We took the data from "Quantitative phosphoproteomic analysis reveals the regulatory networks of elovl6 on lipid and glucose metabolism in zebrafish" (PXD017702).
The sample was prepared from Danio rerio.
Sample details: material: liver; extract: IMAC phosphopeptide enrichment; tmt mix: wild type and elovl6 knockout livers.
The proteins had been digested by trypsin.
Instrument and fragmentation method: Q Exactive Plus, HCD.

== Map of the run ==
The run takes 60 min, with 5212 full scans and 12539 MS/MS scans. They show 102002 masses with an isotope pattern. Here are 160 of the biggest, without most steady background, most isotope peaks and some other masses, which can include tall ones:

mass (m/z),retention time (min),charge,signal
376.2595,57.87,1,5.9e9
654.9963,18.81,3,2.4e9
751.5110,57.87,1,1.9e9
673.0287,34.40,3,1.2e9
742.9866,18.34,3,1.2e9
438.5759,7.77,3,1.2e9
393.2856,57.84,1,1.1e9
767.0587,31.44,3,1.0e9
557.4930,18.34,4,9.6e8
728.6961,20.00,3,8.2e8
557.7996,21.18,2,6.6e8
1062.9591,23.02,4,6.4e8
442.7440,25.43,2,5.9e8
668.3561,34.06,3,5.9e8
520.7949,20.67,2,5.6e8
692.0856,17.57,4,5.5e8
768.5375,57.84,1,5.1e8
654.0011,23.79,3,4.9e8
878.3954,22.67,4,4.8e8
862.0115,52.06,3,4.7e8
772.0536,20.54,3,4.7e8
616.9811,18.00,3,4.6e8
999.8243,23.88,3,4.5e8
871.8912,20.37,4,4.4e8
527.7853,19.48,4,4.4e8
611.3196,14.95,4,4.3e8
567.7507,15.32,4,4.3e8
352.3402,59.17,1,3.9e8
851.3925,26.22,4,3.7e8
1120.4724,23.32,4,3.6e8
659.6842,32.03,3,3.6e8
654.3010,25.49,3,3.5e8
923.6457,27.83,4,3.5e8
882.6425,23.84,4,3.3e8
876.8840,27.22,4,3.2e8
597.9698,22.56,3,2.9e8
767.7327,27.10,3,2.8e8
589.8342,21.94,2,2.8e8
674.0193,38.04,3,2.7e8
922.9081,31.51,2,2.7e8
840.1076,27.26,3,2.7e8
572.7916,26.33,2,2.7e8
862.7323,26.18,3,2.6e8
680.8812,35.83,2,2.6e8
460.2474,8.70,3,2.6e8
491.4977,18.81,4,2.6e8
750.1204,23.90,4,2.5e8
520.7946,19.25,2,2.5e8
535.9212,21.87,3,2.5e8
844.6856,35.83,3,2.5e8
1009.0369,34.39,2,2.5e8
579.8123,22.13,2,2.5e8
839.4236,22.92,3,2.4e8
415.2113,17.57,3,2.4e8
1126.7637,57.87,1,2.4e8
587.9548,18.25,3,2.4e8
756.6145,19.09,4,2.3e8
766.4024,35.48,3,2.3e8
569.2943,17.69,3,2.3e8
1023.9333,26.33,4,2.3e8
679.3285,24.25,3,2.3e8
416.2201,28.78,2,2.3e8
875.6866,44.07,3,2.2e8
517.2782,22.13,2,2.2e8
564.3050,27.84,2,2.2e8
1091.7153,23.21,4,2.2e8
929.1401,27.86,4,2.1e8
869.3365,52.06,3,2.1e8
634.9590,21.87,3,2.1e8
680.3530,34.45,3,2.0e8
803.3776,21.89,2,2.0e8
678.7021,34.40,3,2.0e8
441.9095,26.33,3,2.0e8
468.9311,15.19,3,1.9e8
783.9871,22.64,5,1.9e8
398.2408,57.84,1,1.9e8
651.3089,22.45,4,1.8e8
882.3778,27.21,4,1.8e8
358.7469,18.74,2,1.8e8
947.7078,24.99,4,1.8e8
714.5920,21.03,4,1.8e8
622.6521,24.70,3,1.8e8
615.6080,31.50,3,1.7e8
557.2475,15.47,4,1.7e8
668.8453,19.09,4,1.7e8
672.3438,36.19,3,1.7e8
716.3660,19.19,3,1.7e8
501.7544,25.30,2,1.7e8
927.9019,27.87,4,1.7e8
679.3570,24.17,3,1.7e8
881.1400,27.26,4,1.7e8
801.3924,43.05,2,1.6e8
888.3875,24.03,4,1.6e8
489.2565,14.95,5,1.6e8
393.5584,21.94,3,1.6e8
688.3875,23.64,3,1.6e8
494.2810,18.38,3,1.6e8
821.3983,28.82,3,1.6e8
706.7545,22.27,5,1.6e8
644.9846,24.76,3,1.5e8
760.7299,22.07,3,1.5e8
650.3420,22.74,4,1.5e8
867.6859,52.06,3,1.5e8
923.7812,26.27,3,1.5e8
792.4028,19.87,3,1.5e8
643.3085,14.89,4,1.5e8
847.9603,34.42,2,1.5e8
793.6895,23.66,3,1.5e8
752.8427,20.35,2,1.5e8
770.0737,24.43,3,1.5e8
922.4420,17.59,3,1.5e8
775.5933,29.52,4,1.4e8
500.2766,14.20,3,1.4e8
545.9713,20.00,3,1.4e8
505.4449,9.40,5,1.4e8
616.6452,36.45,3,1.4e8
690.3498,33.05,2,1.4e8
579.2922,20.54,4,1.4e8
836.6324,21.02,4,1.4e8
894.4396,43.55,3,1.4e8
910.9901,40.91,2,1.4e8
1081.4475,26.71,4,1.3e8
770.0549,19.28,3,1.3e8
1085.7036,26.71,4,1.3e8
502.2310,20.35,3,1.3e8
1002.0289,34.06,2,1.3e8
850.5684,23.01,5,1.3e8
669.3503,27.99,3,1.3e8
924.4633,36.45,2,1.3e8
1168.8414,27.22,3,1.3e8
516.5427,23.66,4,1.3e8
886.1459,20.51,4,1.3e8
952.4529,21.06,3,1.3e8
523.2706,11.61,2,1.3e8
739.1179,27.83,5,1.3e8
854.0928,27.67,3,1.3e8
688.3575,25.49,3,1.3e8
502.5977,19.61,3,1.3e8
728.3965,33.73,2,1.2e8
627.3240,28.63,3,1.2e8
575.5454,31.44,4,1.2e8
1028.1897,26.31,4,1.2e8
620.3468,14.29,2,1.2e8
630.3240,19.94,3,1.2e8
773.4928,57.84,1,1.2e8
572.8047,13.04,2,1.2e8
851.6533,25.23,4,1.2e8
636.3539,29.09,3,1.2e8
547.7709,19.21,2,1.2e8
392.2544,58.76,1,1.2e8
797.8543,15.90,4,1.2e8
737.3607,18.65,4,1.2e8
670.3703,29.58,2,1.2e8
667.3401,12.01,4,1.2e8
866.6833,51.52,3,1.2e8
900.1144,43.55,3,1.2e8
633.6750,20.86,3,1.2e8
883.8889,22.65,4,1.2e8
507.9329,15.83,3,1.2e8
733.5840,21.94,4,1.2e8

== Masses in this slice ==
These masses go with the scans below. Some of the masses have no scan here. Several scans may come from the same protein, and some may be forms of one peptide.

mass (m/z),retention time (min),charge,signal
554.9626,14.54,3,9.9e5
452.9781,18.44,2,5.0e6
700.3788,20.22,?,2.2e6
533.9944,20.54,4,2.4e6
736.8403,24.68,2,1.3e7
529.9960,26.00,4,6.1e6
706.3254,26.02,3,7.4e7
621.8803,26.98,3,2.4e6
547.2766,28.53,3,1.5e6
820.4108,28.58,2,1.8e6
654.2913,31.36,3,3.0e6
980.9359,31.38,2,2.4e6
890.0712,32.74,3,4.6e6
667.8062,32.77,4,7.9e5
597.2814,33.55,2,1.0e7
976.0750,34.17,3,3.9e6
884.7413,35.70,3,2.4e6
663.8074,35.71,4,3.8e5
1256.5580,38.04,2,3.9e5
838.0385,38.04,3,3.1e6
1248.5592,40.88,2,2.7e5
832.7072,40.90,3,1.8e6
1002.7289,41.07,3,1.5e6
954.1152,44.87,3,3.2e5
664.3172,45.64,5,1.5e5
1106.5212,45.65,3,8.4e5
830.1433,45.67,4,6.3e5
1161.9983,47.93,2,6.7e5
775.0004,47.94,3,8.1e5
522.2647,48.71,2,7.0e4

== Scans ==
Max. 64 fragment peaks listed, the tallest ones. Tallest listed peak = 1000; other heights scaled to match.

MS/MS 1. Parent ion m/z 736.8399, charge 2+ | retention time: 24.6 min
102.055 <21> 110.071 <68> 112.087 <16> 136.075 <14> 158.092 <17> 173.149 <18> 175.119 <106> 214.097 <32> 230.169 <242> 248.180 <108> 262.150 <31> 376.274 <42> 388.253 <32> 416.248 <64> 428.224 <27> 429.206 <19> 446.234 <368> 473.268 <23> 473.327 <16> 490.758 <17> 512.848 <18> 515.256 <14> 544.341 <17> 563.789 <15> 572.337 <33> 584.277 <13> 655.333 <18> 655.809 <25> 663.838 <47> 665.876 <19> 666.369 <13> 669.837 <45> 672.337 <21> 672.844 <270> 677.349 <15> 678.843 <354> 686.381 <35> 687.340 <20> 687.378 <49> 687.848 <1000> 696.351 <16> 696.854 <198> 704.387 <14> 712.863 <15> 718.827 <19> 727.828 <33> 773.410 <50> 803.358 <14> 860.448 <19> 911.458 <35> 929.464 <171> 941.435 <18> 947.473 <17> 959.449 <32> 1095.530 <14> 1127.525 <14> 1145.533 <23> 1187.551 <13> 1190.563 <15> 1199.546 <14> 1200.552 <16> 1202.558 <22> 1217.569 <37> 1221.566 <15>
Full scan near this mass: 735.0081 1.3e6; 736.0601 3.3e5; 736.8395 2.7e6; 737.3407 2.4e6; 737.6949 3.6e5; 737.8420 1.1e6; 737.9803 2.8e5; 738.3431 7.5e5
What each peak is:
112.087  immonium R-NH3
158.092  y1-NH3
175.119  y1
230.169  cleaved tag
262.150  y2
388.253  a1
416.248  b1
428.224  y4-H2O
429.206  y4-NH3
446.234  y4
473.268  b2
515.256  y5-H3PO4
544.341  a3
572.337  b3
686.381  b4
687.848  prec-H3PO4++
727.828  prec-H2O++
773.410  b5
803.358  y8-H3PO4
860.448  b6
929.464  b7-H3PO4
959.449  y10-H3PO4
Putative peptide: [TMT6plex]-WGVNSSS[Phospho]PSSR
Match confidence: firm
Next best: none

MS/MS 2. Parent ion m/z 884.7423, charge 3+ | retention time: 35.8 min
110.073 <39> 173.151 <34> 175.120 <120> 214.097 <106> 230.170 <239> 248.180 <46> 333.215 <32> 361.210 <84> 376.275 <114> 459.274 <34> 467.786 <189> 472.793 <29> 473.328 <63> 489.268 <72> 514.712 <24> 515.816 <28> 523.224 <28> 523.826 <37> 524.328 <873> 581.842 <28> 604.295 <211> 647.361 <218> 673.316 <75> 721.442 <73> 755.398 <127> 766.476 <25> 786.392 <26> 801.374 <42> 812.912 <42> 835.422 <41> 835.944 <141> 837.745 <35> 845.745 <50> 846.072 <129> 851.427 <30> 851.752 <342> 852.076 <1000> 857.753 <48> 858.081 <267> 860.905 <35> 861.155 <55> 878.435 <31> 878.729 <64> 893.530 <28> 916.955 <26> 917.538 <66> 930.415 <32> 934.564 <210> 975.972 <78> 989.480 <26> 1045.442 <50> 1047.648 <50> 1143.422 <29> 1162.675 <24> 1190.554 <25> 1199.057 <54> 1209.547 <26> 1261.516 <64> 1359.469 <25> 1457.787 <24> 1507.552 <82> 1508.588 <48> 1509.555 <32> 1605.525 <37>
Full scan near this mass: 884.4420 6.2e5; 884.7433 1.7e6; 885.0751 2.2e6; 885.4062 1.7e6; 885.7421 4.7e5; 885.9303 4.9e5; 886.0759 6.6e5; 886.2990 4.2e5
What each peak is:
175.120  y1
230.170  cleaved tag
333.215  a1
361.210  b1
459.274  y6-NH3++
467.786  y6++
489.268  b2
515.816  y7-NH3++
524.328  y7++
581.842  y8++
604.295  b3
647.361  y9++
673.316  b4-H3PO4
755.398  y11++
766.476  y4
801.374  b5-H3PO4
812.912  y12++
852.076  prec-H3PO4+++
878.729  prec-H2O+++
917.538  y6-NH3
930.415  b6-H3PO4
934.564  y6
975.972  y15-H3PO4++
1045.442  b7-H3PO4
1047.648  y7
1143.422  b7
1162.675  y8
1190.554  b17-H3PO4++
1261.516  b9-H3PO4
Putative peptide: [TMT6plex]-MQDS[Phospho]QEDTDMDLPAAYK[TMT6plex]R
Match confidence: firm
Next best: none

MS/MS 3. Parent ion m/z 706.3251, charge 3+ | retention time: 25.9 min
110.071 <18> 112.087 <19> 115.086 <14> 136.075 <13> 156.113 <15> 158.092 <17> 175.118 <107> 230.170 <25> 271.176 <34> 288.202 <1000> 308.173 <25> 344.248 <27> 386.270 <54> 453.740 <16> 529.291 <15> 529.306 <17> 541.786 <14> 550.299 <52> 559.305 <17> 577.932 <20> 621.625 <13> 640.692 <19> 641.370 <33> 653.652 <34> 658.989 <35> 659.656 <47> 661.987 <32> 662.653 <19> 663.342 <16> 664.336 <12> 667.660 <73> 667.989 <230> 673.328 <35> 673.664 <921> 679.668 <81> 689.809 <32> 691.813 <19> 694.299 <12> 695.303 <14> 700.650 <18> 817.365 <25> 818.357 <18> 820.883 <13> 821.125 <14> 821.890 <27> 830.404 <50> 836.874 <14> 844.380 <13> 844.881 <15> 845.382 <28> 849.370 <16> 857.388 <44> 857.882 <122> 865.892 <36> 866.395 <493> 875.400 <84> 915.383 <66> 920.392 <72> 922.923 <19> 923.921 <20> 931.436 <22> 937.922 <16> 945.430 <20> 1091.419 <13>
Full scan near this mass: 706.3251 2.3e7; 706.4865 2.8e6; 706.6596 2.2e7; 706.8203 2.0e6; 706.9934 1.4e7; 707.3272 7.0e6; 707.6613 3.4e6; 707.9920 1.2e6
What each peak is:
112.087  immonium R-NH3
158.092  y1-NH3
175.118  y1
230.170  cleaved tag
271.176  y2-NH3
288.202  y2
386.270  b1
550.299  b8-H3PO4++
641.370  b3-H3PO4
663.342  b10-H3PO4++
673.664  prec-H3PO4+++
689.809  y12++
694.299  y5
700.650  prec-NH3+++
817.365  y14-H3PO4++
866.395  b13-H3PO4++
915.383  b13++
920.392  y7
Putative peptide: [TMT6plex]-RWS[Phospho]TSGGRPEMC[Carbamidomethyl]DLR
Match confidence: good
Next best: [TMT6plex]-RWSTS[Phospho]GGRPEMC[Carbamidomethyl]DLR - speculative
The fragments leave the site open.

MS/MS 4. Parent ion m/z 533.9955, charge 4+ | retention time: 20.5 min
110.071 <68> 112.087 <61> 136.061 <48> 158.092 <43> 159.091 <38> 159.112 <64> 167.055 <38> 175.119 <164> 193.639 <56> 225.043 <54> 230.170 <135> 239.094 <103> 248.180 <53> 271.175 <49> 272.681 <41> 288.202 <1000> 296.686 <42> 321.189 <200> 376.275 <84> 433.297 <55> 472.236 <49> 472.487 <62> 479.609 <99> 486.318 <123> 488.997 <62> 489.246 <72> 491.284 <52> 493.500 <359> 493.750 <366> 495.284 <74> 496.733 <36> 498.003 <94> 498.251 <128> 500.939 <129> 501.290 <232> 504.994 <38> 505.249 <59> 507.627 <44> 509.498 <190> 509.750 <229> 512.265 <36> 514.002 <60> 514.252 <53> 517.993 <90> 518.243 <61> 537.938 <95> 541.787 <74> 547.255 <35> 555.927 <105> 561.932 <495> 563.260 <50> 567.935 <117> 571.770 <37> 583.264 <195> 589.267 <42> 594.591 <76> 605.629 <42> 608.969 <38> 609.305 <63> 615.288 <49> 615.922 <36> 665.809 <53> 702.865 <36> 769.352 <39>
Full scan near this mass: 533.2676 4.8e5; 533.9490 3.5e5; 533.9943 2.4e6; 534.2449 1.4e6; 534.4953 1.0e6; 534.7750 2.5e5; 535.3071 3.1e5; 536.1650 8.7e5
What each peak is:
112.087  immonium R-NH3
158.092  y1-NH3
159.091  immonium W
175.119  y1
193.639  b1++
230.170  cleaved tag
271.175  y2-NH3
288.202  y2
321.189  b3-H3PO4++
509.498  prec-H3PO4++++
509.750  prec-H3PO4++++ iso1
517.993  prec-CH4SO++++
518.243  prec-CH4SO++++ iso1
563.260  y4
615.922  b13+++
Putative peptide: [TMT6plex]-RWS[Phospho]TSGGRPEM[Oxidation]C[Carbamidomethyl]DLR
Match confidence: fair
Next best: none

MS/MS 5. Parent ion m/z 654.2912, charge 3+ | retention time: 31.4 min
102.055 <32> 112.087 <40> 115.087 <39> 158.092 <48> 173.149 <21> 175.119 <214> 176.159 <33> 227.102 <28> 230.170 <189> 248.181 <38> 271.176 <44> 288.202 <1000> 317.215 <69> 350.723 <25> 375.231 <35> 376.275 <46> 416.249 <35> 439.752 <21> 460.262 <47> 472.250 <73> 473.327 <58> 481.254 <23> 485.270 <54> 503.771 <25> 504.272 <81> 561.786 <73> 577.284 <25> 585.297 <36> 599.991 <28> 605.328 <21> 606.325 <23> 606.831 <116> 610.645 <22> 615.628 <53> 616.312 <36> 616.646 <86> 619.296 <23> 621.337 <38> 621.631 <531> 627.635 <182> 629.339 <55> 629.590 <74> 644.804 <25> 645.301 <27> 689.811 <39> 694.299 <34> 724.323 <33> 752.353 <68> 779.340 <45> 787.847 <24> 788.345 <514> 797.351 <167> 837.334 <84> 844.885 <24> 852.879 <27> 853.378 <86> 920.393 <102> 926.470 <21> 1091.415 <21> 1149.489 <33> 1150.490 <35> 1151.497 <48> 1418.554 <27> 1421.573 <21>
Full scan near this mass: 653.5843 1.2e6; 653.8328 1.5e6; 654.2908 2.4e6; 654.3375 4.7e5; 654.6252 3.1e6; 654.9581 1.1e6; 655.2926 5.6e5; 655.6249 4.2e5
Against scan 3, this peptide measures about 156.10 Da lighter. The peaks in common include scan 3's y1, y2, y5, y7 and y12++. Shifted by that mass, divided by the ion's charge: that scan's b13++ to 837.334 (b12++ here).
What each peak is:
102.055  immonium E
112.087  immonium R-NH3
158.092  y1-NH3
175.119  y1
227.102  int(PE)
230.170  cleaved tag
271.176  y2-NH3
288.202  y2
416.249  b1
472.250  b7-H3PO4++
485.270  b2-H3PO4
585.297  b9-H3PO4++
621.631  prec-H3PO4+++
689.811  y12++
694.299  y5
724.323  y13-H3PO4++
788.345  b12-H3PO4++
837.334  b12++
844.885  b13-H3PO4++
920.393  y7
Putative peptide: [TMT6plex]-WS[Phospho]TSGGRPEMC[Carbamidomethyl]DLR
Match confidence: good
Next best: none

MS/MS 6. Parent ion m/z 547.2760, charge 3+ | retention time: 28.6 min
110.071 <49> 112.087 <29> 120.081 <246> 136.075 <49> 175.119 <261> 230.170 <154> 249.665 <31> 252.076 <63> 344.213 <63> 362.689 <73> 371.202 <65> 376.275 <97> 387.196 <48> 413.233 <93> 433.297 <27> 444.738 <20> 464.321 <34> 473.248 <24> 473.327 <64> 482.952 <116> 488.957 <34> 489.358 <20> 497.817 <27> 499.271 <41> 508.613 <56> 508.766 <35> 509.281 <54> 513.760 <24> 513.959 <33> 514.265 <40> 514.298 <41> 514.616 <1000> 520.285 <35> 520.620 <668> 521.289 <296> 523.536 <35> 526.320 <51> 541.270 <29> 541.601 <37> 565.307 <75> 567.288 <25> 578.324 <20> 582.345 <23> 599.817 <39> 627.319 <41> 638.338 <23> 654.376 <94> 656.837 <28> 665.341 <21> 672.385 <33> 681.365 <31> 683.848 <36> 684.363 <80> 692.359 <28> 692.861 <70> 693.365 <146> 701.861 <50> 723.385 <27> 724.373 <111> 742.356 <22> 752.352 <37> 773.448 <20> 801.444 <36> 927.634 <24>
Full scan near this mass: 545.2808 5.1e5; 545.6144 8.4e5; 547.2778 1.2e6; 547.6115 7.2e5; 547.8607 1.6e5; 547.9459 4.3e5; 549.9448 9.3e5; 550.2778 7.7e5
What each peak is:
112.087  immonium R-NH3
120.081  immonium F
175.119  y1
230.170  cleaved tag
344.213  b1
362.689  y6-NH3++
371.202  y6++
387.196  y3
413.233  b2-H3PO4
444.738  y7++
473.248  y8++
508.766  y9++
514.616  prec-H3PO4+++
526.320  b3-H3PO4
541.270  prec-H2O+++
541.601  prec-NH3+++
565.307  y10++
567.288  int(PTRPD)
578.324  b9-H3PO4++
599.817  y11-H3PO4++
627.319  b9++
654.376  b5-H3PO4
684.363  b11-H3PO4++
723.385  y6-H2O
724.373  y6-NH3
752.352  b5
801.444  b6-H3PO4
Putative peptide: [TMT6plex]-NS[Phospho]IAGFPTRPDR
Match confidence: firm
Next best: none

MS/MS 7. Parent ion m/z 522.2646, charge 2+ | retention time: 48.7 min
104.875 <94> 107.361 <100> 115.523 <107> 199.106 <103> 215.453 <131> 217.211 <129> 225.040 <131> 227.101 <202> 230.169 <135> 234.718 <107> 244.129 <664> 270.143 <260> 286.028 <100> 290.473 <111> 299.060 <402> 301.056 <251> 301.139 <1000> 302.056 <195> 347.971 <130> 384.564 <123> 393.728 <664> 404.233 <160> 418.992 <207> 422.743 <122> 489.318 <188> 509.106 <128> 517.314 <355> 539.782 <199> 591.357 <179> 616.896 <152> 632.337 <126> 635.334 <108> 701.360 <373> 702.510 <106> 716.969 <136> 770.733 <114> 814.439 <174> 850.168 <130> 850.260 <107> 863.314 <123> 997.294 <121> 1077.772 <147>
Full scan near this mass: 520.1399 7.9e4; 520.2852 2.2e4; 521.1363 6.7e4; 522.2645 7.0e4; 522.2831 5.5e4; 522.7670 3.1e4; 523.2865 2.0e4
What each peak is:
230.169  cleaved tag
404.233  b2
489.318  a3
517.314  b3
632.337  b4
701.360  b5-H3PO4
814.439  b6-H3PO4
Putative peptide: [TMT6plex]-SSIDS[Phospho]LL
Match confidence: good
Next best: none

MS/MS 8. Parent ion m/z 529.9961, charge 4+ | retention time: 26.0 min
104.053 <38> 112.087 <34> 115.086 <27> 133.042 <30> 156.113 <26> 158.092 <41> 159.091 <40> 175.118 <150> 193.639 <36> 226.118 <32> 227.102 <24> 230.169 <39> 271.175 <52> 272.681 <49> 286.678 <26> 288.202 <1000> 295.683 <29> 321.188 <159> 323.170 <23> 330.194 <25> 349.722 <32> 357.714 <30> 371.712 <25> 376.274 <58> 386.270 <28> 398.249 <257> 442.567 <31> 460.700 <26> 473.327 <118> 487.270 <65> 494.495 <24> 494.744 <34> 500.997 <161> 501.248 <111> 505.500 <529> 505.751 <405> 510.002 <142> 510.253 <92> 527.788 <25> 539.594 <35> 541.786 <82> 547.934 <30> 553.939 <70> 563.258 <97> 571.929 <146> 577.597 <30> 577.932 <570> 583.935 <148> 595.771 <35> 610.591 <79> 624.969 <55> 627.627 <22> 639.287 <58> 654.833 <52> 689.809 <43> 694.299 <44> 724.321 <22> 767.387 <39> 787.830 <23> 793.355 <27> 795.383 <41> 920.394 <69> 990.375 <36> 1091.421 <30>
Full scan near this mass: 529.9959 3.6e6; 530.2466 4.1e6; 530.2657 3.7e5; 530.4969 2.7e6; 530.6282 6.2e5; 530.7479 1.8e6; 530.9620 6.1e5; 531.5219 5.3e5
Same neutral mass as scan 3, in a different charge state and at about the same time. The peaks in common include that scan's b1, y1, y2, y5, y7 and y12++.
What each peak is:
104.053  immonium M
112.087  immonium R-NH3
133.042  immonium C(cam)
158.092  y1-NH3
159.091  immonium W
175.118  y1
193.639  b1++
227.102  int(PE)
230.169  cleaved tag
271.175  y2-NH3
286.678  b2++
288.202  y2
321.188  b3-H3PO4++
371.712  b4-H3PO4++
386.270  b1
460.700  y7++
505.500  prec-H3PO4++++
505.751  prec-H3PO4++++ iso1
563.258  y4
595.771  y10++
610.591  b13+++
639.287  y11++
689.809  y12++
694.299  y5
724.321  y13-H3PO4++
920.394  y7
Putative peptide: [TMT6plex]-RWS[Phospho]TSGGRPEMC[Carbamidomethyl]DLR
Match confidence: good
Next best: [TMT6plex]-RWST[Phospho]SGGRPEMC[Carbamidomethyl]DLR - speculative
The fragments leave the site open.

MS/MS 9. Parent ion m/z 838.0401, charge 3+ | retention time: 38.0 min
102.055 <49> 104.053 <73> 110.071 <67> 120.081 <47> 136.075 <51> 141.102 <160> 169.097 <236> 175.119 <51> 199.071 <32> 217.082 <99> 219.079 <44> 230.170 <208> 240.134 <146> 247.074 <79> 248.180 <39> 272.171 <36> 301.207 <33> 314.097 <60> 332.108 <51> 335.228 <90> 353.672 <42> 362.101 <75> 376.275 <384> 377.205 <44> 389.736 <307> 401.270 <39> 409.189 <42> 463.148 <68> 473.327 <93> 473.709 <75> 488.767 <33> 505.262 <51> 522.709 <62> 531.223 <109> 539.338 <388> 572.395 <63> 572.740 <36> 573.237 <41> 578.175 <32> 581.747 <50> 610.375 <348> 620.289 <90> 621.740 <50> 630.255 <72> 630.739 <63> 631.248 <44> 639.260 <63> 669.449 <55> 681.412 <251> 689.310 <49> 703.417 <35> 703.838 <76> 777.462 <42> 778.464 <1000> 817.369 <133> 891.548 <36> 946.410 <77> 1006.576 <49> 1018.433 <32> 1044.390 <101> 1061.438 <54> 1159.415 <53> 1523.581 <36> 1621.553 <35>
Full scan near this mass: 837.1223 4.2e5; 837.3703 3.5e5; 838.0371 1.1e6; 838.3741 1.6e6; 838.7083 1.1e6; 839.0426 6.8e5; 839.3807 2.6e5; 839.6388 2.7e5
What each peak is:
102.055  immonium E
104.053  immonium M
136.075  immonium Y
141.102  int(PA-CO)
169.097  int(PA)
199.071  int(DT-H2O)
217.082  int(DT)
219.079  int(DM-CO)
230.170  cleaved tag
240.134  int(PAA)
247.074  int(DM)
314.097  int(DTD-H2O)
332.108  int(DTD)
362.101  int(DMD)
376.275  y1
377.205  b1
389.736  y5++
463.148  int(DTDM)
505.262  b2
539.338  y2
610.375  y3
620.289  b3
681.412  y4
689.310  b4-H3PO4
778.464  y5
817.369  b5-H3PO4
891.548  y6
946.410  b6-H3PO4
1006.576  y7
1044.390  b6
1061.438  b7-H3PO4
1159.415  b7
1523.581  b11-H3PO4
1621.553  b11
Putative peptide: [TMT6plex]-M[Oxidation]QDS[Phospho]QEDTDMDLPAAYK[TMT6plex]
Match confidence: firm
Next best: none

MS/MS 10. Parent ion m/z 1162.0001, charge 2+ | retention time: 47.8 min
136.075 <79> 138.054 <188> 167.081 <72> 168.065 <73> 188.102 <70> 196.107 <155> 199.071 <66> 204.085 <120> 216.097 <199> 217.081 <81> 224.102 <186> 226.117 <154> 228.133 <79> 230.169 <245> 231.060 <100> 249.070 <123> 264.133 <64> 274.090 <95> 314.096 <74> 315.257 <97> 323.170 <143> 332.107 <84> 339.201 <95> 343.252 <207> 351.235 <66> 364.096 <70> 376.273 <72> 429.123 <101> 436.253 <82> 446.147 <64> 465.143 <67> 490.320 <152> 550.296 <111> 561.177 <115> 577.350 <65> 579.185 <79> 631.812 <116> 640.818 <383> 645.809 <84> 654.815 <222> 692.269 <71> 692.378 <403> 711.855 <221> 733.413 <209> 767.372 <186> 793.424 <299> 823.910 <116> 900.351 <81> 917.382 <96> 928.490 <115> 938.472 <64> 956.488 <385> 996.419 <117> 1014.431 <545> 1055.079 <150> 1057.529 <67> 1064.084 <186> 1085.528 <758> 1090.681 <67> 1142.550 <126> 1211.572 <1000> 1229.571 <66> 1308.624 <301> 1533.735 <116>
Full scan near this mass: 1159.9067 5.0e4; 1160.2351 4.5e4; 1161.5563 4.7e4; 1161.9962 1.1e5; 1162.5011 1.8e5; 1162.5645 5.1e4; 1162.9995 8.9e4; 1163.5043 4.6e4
What each peak is:
136.075  immonium Y
188.102  int(NT-CO)
199.071  int(DT-H2O)
216.097  int(NT)
217.081  int(DT)
226.117  int(PQ)
228.133  int(LN)
230.169  cleaved tag
231.060  y2-H2O
249.070  y2
314.096  int(TDD-H2O)
315.257  a1
323.170  int(PPQ)
332.107  int(TDD)
339.201  int(PQL)
343.252  b1
364.096  y3
436.253  int(PPQL)
446.147  int(NTDD)
465.143  y4
490.320  b2
550.296  int(PPQLN)
561.177  y5-H2O
577.350  b3
579.185  y5
692.269  y6
692.378  b4
793.424  b5
900.351  y8-NH3
917.382  y8
928.490  a6
938.472  b6-H2O
956.488  b6
996.419  y9-H2O
1014.431  y9
1057.529  a7
1085.528  b7
1142.550  b8
1211.572  b9-H3PO4
1308.624  b10-H3PO4
1533.735  b12-H3PO4
Putative peptide: [TMT6plex]-IFSDTYEGS[Phospho]PPQLNTDDD
Match confidence: firm
Next best: none

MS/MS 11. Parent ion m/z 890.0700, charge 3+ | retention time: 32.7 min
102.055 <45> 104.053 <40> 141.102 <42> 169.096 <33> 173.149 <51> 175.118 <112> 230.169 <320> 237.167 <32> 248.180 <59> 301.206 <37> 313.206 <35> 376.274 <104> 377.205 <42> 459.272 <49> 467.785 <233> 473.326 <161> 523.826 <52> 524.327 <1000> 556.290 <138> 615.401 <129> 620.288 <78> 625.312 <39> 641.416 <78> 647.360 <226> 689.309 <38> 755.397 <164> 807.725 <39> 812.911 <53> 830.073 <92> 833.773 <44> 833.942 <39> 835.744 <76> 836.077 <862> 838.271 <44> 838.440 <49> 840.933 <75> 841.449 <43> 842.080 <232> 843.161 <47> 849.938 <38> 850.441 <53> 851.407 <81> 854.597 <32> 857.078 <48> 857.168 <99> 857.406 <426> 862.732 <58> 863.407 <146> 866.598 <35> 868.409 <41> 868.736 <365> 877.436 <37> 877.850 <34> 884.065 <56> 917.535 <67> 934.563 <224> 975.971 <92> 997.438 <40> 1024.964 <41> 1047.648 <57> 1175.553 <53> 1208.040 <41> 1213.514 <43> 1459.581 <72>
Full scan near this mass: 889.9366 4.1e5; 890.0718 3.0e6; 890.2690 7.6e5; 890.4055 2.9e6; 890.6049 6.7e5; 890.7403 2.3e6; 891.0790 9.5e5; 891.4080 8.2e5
Against scan 2, the neutral mass is about 15.98 Da heavier. Shared peaks include that scan's y1, y6, y6++, y7, y7++, y9++, y11++ and y12++. Moved by the same mass: scan 2's b3 to 620.288.
What each peak is:
102.055  immonium E
104.053  immonium M
141.102  int(PA-CO)
169.096  int(PA)
175.118  y1
230.169  cleaved tag
377.205  b1
459.272  y6-NH3++
467.785  y6++
524.327  y7++
556.290  b3-CH4SO
620.288  b3
647.360  y9++
689.309  b4-H3PO4
755.397  y11++
812.911  y12++
857.406  prec-H3PO4+++
868.736  prec-CH4SO+++
877.436  y13++
884.065  prec-H2O+++
917.535  y6-NH3
934.563  y6
975.971  y15-H3PO4++
1024.964  y15++
1047.648  y7
Putative peptide: [TMT6plex]-M[Oxidation]QDS[Phospho]QEDTDMDLPAAYK[TMT6plex]R
Match confidence: firm
Next best: none

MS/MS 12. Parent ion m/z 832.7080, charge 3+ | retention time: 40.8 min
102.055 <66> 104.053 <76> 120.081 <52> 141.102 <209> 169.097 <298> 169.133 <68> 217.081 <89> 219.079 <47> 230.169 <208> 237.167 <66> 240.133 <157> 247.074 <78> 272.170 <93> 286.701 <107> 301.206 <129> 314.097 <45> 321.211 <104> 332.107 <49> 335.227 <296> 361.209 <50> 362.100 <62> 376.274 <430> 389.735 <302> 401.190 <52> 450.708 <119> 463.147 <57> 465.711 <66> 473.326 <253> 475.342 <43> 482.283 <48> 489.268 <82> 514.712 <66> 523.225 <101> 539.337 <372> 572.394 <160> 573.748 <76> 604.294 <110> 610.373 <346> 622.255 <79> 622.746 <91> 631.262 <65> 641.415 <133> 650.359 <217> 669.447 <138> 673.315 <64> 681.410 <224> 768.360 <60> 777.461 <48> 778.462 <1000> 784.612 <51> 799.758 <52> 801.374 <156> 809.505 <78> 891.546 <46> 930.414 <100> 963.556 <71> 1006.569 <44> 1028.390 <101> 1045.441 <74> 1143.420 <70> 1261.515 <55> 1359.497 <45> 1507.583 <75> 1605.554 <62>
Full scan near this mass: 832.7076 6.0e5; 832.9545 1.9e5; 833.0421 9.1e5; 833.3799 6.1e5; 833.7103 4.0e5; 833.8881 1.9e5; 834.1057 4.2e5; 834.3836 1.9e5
Relative to scan 9, the neutral mass is about 16.00 Da lighter. Recurring here: scan 9's y1, y2, y3, y4, y5, y5++, y6 and y7. Moved by the same mass: that scan's b1 to 361.209, b2 to 489.268, b3 to 604.294, b6 to 1028.390, b7 to 1143.420.
What each peak is:
102.055  immonium E
104.053  immonium M
141.102  int(PA-CO)
169.097  int(PA)
217.081  int(DT)
219.079  int(DM-CO)
230.169  cleaved tag
240.133  int(PAA)
247.074  int(DM)
314.097  int(DTD-H2O)
332.107  int(DTD)
361.209  b1
362.100  int(DMD)
376.274  y1
389.735  y5++
463.147  int(DTDM)
489.268  b2
539.337  y2
604.294  b3
610.373  y3
673.315  b4-H3PO4
681.410  y4
778.462  y5
801.374  b5-H3PO4
891.546  y6
930.414  b6-H3PO4
1006.569  y7
1028.390  b6
1045.441  b7-H3PO4
1143.420  b7
1261.515  b9-H3PO4
1359.497  b9
1507.583  b11-H3PO4
1605.554  b11
Putative peptide: [TMT6plex]-MQDS[Phospho]QEDTDMDLPAAYK[TMT6plex]
Match confidence: firm
Next best: none

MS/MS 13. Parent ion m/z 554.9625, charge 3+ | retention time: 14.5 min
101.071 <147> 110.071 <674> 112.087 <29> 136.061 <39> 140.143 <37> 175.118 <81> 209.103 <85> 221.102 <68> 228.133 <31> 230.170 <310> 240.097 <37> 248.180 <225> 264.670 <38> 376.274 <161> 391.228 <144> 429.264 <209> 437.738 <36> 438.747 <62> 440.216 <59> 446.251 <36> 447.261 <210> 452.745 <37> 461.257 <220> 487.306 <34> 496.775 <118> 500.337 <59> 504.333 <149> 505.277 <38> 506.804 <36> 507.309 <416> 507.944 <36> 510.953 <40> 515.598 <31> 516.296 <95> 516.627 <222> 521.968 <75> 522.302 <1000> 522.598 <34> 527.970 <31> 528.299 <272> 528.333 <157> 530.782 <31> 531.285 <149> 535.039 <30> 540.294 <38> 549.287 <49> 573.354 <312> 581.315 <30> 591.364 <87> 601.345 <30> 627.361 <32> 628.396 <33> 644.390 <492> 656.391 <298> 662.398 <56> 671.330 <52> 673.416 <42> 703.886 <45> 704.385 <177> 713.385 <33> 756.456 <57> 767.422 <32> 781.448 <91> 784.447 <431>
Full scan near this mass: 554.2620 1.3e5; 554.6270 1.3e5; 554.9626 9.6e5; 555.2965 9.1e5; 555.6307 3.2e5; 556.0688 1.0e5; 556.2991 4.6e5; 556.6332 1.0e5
What each peak is:
101.071  immonium Q
110.071  immonium H
209.103  int(HA)
228.133  int(QV)
230.170  cleaved tag
376.274  y1
391.228  y5-H3PO4++
429.264  b2
440.216  y5++
452.745  b6-NH3++
461.257  b6++
487.306  y2-NH3
496.775  b7++
500.337  a3
504.333  y2
522.302  prec-H3PO4+++
528.333  b3
531.285  b8-H3PO4++
549.287  prec-NH3+++
573.354  y3-H3PO4
628.396  a4
644.390  y4-H3PO4
656.391  b4
671.330  y3
756.456  a5
767.422  b5-NH3
781.448  y5-H3PO4
784.447  b5
Putative peptide: [TMT6plex]-AQVQQHAS[Phospho]QK[TMT6plex]
Match confidence: firm
Next best: none

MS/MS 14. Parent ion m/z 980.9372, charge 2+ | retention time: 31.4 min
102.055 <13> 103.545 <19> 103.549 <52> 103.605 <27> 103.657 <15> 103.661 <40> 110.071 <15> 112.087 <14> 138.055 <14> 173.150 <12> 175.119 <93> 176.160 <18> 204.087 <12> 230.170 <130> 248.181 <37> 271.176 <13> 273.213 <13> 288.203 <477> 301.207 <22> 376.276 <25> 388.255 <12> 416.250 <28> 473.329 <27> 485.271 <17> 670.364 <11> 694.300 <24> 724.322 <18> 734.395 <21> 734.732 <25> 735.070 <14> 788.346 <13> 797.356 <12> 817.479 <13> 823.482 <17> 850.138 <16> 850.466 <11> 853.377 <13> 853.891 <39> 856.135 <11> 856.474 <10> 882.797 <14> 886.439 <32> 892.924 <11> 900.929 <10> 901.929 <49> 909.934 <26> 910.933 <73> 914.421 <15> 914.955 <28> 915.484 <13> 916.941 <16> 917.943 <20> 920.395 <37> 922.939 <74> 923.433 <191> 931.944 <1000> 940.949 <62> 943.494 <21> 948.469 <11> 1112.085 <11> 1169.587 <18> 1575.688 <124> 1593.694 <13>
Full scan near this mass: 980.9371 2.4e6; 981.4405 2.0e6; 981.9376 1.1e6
Same neutral mass as scan 5, in a different charge state and at about the same time. The peaks in common include scan 5's b1, y1, y2, y5 and y7.
What each peak is:
102.055  immonium E
112.087  immonium R-NH3
175.119  y1
230.170  cleaved tag
271.176  y2-NH3
288.203  y2
388.255  a1
416.250  b1
485.271  b2-H3PO4
694.300  y5
724.322  y13-H3PO4++
788.346  b12-H3PO4++
920.395  y7
931.944  prec-H3PO4++
943.494  b7-H3PO4
1169.587  b9-H3PO4
1575.688  b12-H3PO4
Putative peptide: [TMT6plex]-WS[Phospho]TSGGRPEMC[Carbamidomethyl]DLR
Match confidence: tentative
Next best: [TMT6plex]-WSTS[Phospho]GGRPEMC[Carbamidomethyl]DLR - speculative; [TMT6plex]-WST[Phospho]SGGRPEMC[Carbamidomethyl]DLR - speculative
The fragments leave the site open.

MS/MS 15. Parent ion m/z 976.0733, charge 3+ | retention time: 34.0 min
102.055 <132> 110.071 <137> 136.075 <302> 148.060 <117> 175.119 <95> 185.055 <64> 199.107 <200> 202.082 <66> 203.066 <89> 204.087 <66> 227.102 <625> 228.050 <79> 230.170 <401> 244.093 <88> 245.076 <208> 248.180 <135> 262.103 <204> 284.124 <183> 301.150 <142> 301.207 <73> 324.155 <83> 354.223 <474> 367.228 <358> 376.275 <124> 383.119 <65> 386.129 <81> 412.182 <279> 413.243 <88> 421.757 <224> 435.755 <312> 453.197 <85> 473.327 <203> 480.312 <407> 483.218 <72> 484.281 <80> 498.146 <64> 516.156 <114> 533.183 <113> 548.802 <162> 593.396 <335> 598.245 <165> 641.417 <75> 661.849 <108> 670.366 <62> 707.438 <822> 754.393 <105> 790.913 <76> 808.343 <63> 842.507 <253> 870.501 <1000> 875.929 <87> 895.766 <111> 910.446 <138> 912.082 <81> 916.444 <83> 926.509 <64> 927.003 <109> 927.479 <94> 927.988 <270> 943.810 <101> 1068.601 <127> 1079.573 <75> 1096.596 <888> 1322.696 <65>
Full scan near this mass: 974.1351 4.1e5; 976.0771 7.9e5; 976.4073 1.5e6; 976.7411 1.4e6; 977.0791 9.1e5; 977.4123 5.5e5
What each peak is:
102.055  immonium E
110.071  immonium H
136.075  immonium Y
148.060  y1
199.107  int(PE-CO)
202.082  int(SN)
227.102  int(PE)
230.170  cleaved tag
244.093  y2-H2O
245.076  y2-NH3
262.103  y2
284.124  int(PEG)
324.155  int(PEP)
354.223  b4++
367.228  b1
412.182  int(PEGQ)
435.755  b5++
453.197  int(PEPE)
480.312  b2
483.218  int(PEGQA)
484.281  b6++
533.183  y5-H3PO4
548.802  b7++
593.396  b3
598.245  int(PEGQAD)
661.849  b9++
707.438  b4
754.393  b11++
842.507  a5
870.501  b5
875.929  b14++
1068.601  a7
1079.573  b7-NH3
1096.596  b7
1322.696  b9
Putative peptide: [TMT6plex]-HILNYPEPEGQADGATEDEDS[Phospho]SNE
Match confidence: tentative
Next best: [TMT6plex]-HILNYPEPEGQADGATEDEDSS[Phospho]NE - speculative; [TMT6plex]-HILNYPEPEGQADGAT[Phospho]EDEDSSNE - speculative
The fragments leave the site open.

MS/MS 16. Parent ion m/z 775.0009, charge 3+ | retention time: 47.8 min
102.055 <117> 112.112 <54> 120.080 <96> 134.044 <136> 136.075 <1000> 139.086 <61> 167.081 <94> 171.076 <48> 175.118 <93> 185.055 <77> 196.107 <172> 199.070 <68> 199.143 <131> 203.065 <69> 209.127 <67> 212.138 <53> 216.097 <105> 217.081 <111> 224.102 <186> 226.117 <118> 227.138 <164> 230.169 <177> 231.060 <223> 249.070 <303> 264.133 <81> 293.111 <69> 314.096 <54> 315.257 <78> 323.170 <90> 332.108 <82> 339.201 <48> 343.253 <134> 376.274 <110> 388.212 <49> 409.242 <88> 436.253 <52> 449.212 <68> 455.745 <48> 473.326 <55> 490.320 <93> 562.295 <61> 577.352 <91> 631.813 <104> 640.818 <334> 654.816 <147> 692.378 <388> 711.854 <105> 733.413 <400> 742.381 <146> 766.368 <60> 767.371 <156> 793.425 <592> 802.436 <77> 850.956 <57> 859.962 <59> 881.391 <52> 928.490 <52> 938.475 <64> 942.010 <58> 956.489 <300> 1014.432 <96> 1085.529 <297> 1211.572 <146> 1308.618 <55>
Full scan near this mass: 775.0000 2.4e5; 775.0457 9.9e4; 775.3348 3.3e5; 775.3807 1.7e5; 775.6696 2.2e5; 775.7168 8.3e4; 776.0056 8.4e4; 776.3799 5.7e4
The same neutral mass as scan 10, in a different charge state and at about the same time. The peaks in common include that scan's b2, b3, b4, b5, b6, b7, y2 and y9.
What each peak is:
102.055  immonium E
120.080  immonium F
134.044  y1
136.075  immonium Y
185.055  int(SD-H2O)
199.070  int(DT-H2O)
203.065  int(SD)
216.097  int(NT)
217.081  int(DT)
226.117  int(PQ)
230.169  cleaved tag
231.060  y2-H2O
249.070  y2
293.111  int(YE)
314.096  int(TDD-H2O)
315.257  a1
323.170  int(PPQ)
332.108  int(TDD)
339.201  int(PQL)
343.253  b1
436.253  int(PPQL)
490.320  b2
577.352  b3
692.378  b4
793.425  b5
928.490  a6
938.475  b6-H2O
956.489  b6
1014.432  y9
1085.529  b7
1211.572  b9-H3PO4
1308.618  b10-H3PO4
Putative peptide: [TMT6plex]-IFSDTYEGS[Phospho]PPQLNTDDD
Match confidence: firm
Next best: none

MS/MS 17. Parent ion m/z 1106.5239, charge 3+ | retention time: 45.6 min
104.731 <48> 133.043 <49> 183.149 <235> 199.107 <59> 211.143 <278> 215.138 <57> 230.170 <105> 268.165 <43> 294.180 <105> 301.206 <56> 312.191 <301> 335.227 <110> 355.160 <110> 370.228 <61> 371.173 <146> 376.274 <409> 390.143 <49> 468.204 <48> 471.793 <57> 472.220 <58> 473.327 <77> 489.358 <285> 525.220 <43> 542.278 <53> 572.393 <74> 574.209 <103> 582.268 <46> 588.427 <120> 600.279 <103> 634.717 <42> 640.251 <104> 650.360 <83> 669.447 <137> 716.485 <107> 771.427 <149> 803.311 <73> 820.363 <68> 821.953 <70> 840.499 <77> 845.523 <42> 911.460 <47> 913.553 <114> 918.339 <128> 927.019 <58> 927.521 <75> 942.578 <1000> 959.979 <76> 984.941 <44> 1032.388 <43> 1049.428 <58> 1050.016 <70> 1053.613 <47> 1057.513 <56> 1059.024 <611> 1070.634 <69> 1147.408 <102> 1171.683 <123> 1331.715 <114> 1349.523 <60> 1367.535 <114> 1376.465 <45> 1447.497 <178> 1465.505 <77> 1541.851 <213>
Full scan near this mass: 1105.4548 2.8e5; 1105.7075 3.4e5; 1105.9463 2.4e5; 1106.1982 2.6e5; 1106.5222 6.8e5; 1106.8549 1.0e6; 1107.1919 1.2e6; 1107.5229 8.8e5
What each peak is:
133.043  immonium C(cam)
183.149  int(PL-CO)
199.107  int(TP)
211.143  int(PL)
215.138  int(LT)
230.170  cleaved tag
294.180  int(PLT-H2O)
301.206  b1
312.191  int(PLT)
355.160  int(QPE)
370.228  b2-H3PO4
371.173  int(PLC[Carbamidomethyl])
376.274  y1
390.143  int(C[Carbamidomethyl]TQ)
468.204  b2
471.793  y6++
472.220  int(TPLC[Carbamidomethyl])
489.358  y2
525.220  b3
542.278  b4-H3PO4
588.427  y3
600.279  int(PLC[Carbamidomethyl]TQ)
640.251  b4
716.485  y4
771.427  y11++
803.311  b5
820.363  b6-H3PO4
821.953  y12++
845.523  y5
918.339  b6
927.019  y14++
927.521  y14++ iso1
942.578  y6
1032.388  b7
1049.428  b8-H3PO4
1053.613  y7-NH3
1070.634  y7
1147.408  b8
1171.683  y8
1331.715  y9
1367.535  b11-H3PO4
1376.465  b10-H2O
1447.497  b11-H2O
1465.505  b11
1541.851  y11
Putative peptide: [TMT6plex]-AS[Phospho]GDYDNDC[Carbamidomethyl]SAPLTPLC[Carbamidomethyl]TQPEQVIK[TMT6plex]
Match confidence: firm
Next best: none

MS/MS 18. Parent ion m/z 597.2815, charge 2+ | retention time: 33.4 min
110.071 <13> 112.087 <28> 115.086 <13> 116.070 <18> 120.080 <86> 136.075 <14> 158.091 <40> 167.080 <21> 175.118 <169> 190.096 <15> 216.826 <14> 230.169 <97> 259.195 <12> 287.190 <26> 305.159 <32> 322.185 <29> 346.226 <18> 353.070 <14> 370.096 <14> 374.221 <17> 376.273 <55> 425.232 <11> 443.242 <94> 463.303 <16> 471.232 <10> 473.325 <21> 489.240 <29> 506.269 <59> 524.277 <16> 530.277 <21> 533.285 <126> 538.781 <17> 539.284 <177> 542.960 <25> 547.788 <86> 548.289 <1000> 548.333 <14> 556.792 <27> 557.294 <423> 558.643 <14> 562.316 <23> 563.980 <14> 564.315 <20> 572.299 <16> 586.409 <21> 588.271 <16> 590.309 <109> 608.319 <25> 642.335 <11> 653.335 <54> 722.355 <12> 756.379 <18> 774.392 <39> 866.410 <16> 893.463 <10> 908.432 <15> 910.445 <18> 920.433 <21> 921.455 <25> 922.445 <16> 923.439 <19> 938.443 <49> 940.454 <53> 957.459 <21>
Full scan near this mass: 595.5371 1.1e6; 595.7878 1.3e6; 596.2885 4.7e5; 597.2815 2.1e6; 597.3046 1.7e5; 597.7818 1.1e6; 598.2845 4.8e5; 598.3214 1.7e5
What each peak is:
112.087  immonium R-NH3
120.080  immonium F
158.091  y1-NH3
175.118  y1
230.169  cleaved tag
259.195  a1
287.190  b1
305.159  y2-NH3
322.185  y2
346.226  a2
374.221  b2
443.242  b3-H3PO4
489.240  y4-NH3
506.269  y4
548.289  prec-H3PO4++
588.271  prec-H2O++
590.309  b4-H3PO4
653.335  y5
722.355  y6-H3PO4
774.392  b6-H3PO4
921.455  b7-H3PO4
Putative peptide: [TMT6plex]-GSS[Phospho]FPSFR
Match confidence: firm
Next best: none

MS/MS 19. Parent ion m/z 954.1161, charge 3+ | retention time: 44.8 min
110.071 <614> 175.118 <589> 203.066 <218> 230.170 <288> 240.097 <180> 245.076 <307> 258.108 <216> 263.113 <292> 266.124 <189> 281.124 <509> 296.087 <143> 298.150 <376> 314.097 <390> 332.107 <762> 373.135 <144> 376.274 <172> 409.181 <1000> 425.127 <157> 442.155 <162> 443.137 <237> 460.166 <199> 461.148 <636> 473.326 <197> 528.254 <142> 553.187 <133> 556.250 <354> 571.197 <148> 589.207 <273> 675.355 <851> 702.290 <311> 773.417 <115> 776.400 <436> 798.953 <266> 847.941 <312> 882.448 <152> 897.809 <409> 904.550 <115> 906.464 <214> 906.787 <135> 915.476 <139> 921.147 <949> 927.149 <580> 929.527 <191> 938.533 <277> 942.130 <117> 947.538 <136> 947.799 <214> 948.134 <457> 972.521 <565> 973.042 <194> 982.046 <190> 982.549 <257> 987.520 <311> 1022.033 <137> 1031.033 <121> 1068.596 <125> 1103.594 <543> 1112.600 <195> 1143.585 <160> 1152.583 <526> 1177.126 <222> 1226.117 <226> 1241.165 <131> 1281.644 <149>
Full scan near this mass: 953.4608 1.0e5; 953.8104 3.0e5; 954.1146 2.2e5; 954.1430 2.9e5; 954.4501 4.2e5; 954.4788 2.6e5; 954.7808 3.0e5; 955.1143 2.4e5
What each peak is:
175.118  y1
230.170  cleaved tag
314.097  b3-H2O
332.107  b3
373.135  int(DEQ)
443.137  b4-H2O
460.166  int(SDEQ)
461.148  b4
571.197  b5-H2O
589.207  b5
675.355  y5
702.290  b6
776.400  y6
798.953  y12-H3PO4++
847.941  y12++
882.448  y13-H3PO4++
972.521  y8
987.520  y15-H3PO4++
1031.033  y16-H3PO4++
Putative peptide: [Acetyl]-SSDEQLSPLS[Phospho]PK[TMT6plex]TS[Phospho]PVTPFQQR
Match confidence: good
Next best: [Acetyl]-SSDEQLSPLS[Phospho]PK[TMT6plex]T[Phospho]SPVTPFQQR - speculative
The fragments leave the site open.

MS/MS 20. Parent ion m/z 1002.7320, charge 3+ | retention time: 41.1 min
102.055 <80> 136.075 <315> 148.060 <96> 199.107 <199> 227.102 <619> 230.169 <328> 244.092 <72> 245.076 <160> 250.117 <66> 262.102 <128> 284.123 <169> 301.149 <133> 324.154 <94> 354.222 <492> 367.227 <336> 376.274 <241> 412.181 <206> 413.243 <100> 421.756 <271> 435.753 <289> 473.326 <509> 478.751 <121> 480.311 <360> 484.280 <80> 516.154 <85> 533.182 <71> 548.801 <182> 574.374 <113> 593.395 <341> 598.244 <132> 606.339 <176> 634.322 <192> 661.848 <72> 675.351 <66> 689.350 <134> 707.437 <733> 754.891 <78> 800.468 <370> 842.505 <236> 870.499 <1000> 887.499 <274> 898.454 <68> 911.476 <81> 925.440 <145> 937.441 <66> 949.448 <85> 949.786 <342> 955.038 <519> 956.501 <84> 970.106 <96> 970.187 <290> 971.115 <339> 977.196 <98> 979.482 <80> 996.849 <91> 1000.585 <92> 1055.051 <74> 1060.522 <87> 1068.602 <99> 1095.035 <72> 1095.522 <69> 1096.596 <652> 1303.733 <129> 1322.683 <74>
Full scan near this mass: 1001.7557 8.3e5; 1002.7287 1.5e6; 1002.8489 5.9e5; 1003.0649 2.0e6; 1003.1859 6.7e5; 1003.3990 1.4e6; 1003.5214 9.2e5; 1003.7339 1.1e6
What each peak is:
102.055  immonium E
136.075  immonium Y
148.060  y1
199.107  int(PE-CO)
227.102  int(PE)
230.169  cleaved tag
244.092  y2-H2O
245.076  y2-NH3
262.102  y2
284.123  int(PEG)
324.154  int(PEP)
354.222  b4++
367.227  b1
412.181  int(PEGQ)
435.753  b5++
480.311  b2
484.280  b6++
533.182  y5-H3PO4
548.801  b7++
593.395  b3
598.244  int(PEGQAD)
661.848  b9++
707.437  b4
842.505  a5
870.499  b5
1068.602  a7
1096.596  b7
1322.683  b9
Putative peptide: [TMT6plex]-HILNYPEPEGQADGAT[Phospho]EDEDS[Phospho]SNE
Match confidence: tentative
Next best: [TMT6plex]-HILNYPEPEGQADGAT[Phospho]EDEDSS[Phospho]NE - speculative
The fragments leave the site open.

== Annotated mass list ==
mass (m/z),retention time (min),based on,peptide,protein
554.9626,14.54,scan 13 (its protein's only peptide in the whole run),[TMT6plex]-AQVQQHAS[Phospho]QK[TMT6plex],hcls1 (rests on one peptide)
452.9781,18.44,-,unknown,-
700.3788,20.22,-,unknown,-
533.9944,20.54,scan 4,[TMT6plex]-RWS[Phospho]TSGGRPEM[Oxidation]C[Carbamidomethyl]DLR (uncertain),"Uncharacterized protein isoform X1 (A0AC58IZY6), if the peptide is right"
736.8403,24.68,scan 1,[TMT6plex]-WGVNSSS[Phospho]PSSR,foxo4
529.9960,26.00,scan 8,[TMT6plex]-RWS[Phospho]TSGGRPEMC[Carbamidomethyl]DLR (site uncertain),Uncharacterized protein isoform X1 (A0AC58IZY6)
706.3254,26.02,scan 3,[TMT6plex]-RWS[Phospho]TSGGRPEMC[Carbamidomethyl]DLR (site uncertain),Uncharacterized protein isoform X1 (A0AC58IZY6)
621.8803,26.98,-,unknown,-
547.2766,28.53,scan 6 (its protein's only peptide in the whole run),[TMT6plex]-NS[Phospho]IAGFPTRPDR,tesk2 (rests on one peptide)
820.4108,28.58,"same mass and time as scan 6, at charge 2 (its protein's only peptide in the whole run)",[TMT6plex]-NS[Phospho]IAGFPTRPDR,tesk2 (rests on one peptide)
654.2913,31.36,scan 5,[TMT6plex]-WS[Phospho]TSGGRPEMC[Carbamidomethyl]DLR,Uncharacterized protein isoform X1 (A0AC58IZY6)
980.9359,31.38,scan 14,[TMT6plex]-WS[Phospho]TSGGRPEMC[Carbamidomethyl]DLR (site uncertain),Uncharacterized protein isoform X1 (A0AC58IZY6)
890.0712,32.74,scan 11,[TMT6plex]-M[Oxidation]QDS[Phospho]QEDTDMDLPAAYK[TMT6plex]R,itm2ba
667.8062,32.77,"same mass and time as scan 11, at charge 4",[TMT6plex]-M[Oxidation]QDS[Phospho]QEDTDMDLPAAYK[TMT6plex]R,itm2ba
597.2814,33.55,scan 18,[TMT6plex]-GSS[Phospho]FPSFR,foxo4
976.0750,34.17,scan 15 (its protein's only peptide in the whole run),[TMT6plex]-HILNYPEPEGQADGATEDEDS[Phospho]SNE (site uncertain),marchf5 (rests on one peptide)
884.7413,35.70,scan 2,[TMT6plex]-MQDS[Phospho]QEDTDMDLPAAYK[TMT6plex]R,itm2ba
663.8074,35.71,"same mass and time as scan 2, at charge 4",[TMT6plex]-MQDS[Phospho]QEDTDMDLPAAYK[TMT6plex]R,itm2ba
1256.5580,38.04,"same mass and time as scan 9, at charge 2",[TMT6plex]-M[Oxidation]QDS[Phospho]QEDTDMDLPAAYK[TMT6plex],itm2ba
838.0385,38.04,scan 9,[TMT6plex]-M[Oxidation]QDS[Phospho]QEDTDMDLPAAYK[TMT6plex],itm2ba
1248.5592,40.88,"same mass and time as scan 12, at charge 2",[TMT6plex]-MQDS[Phospho]QEDTDMDLPAAYK[TMT6plex],itm2ba
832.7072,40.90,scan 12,[TMT6plex]-MQDS[Phospho]QEDTDMDLPAAYK[TMT6plex],itm2ba
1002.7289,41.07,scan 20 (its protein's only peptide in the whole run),[TMT6plex]-HILNYPEPEGQADGAT[Phospho]EDEDS[Phospho]SNE (site uncertain),marchf5 (rests on one peptide)
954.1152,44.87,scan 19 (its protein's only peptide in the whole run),[Acetyl]-SSDEQLSPLS[Phospho]PK[TMT6plex]TS[Phospho]PVTPFQQR (site uncertain),osbpl3a (rests on one peptide)
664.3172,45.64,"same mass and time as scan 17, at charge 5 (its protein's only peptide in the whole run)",[TMT6plex]-AS[Phospho]GDYDNDC[Carbamidomethyl]SAPLTPLC[Carbamidomethyl]TQPEQVIK[TMT6plex],wdr48 (rests on one peptide)
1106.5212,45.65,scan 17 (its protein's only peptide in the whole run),[TMT6plex]-AS[Phospho]GDYDNDC[Carbamidomethyl]SAPLTPLC[Carbamidomethyl]TQPEQVIK[TMT6plex],wdr48 (rests on one peptide)
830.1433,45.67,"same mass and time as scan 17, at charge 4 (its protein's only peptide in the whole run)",[TMT6plex]-AS[Phospho]GDYDNDC[Carbamidomethyl]SAPLTPLC[Carbamidomethyl]TQPEQVIK[TMT6plex],wdr48 (rests on one peptide)
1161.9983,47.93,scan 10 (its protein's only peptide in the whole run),[TMT6plex]-IFSDTYEGS[Phospho]PPQLNTDDD,riok3 (rests on one peptide)
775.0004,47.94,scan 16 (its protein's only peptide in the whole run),[TMT6plex]-IFSDTYEGS[Phospho]PPQLNTDDD,riok3 (rests on one peptide)
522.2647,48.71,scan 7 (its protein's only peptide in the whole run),[TMT6plex]-SSIDS[Phospho]LL,sele (rests on one peptide)

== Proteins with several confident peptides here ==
- Scans 1 and 18: 2 peptides of Forkhead box O4 (foxo4, F1R3E6). These scans cover residues 246-256 and 361-368 of its 626 residues.
- Scans 2, 9, 11 and 12: 2 peptides of Integral membrane protein 2 (itm2ba, Q803H7). These scans cover residues 91-108 of its 261 residues.
- Scans 3, 5, 8 and 14: 2 peptides of Uncharacterized protein isoform X1 (LOC100329848, A0AC58IZY6). These scans cover residues 587-601 of its 1719 residues. Scan 4 may belong here too.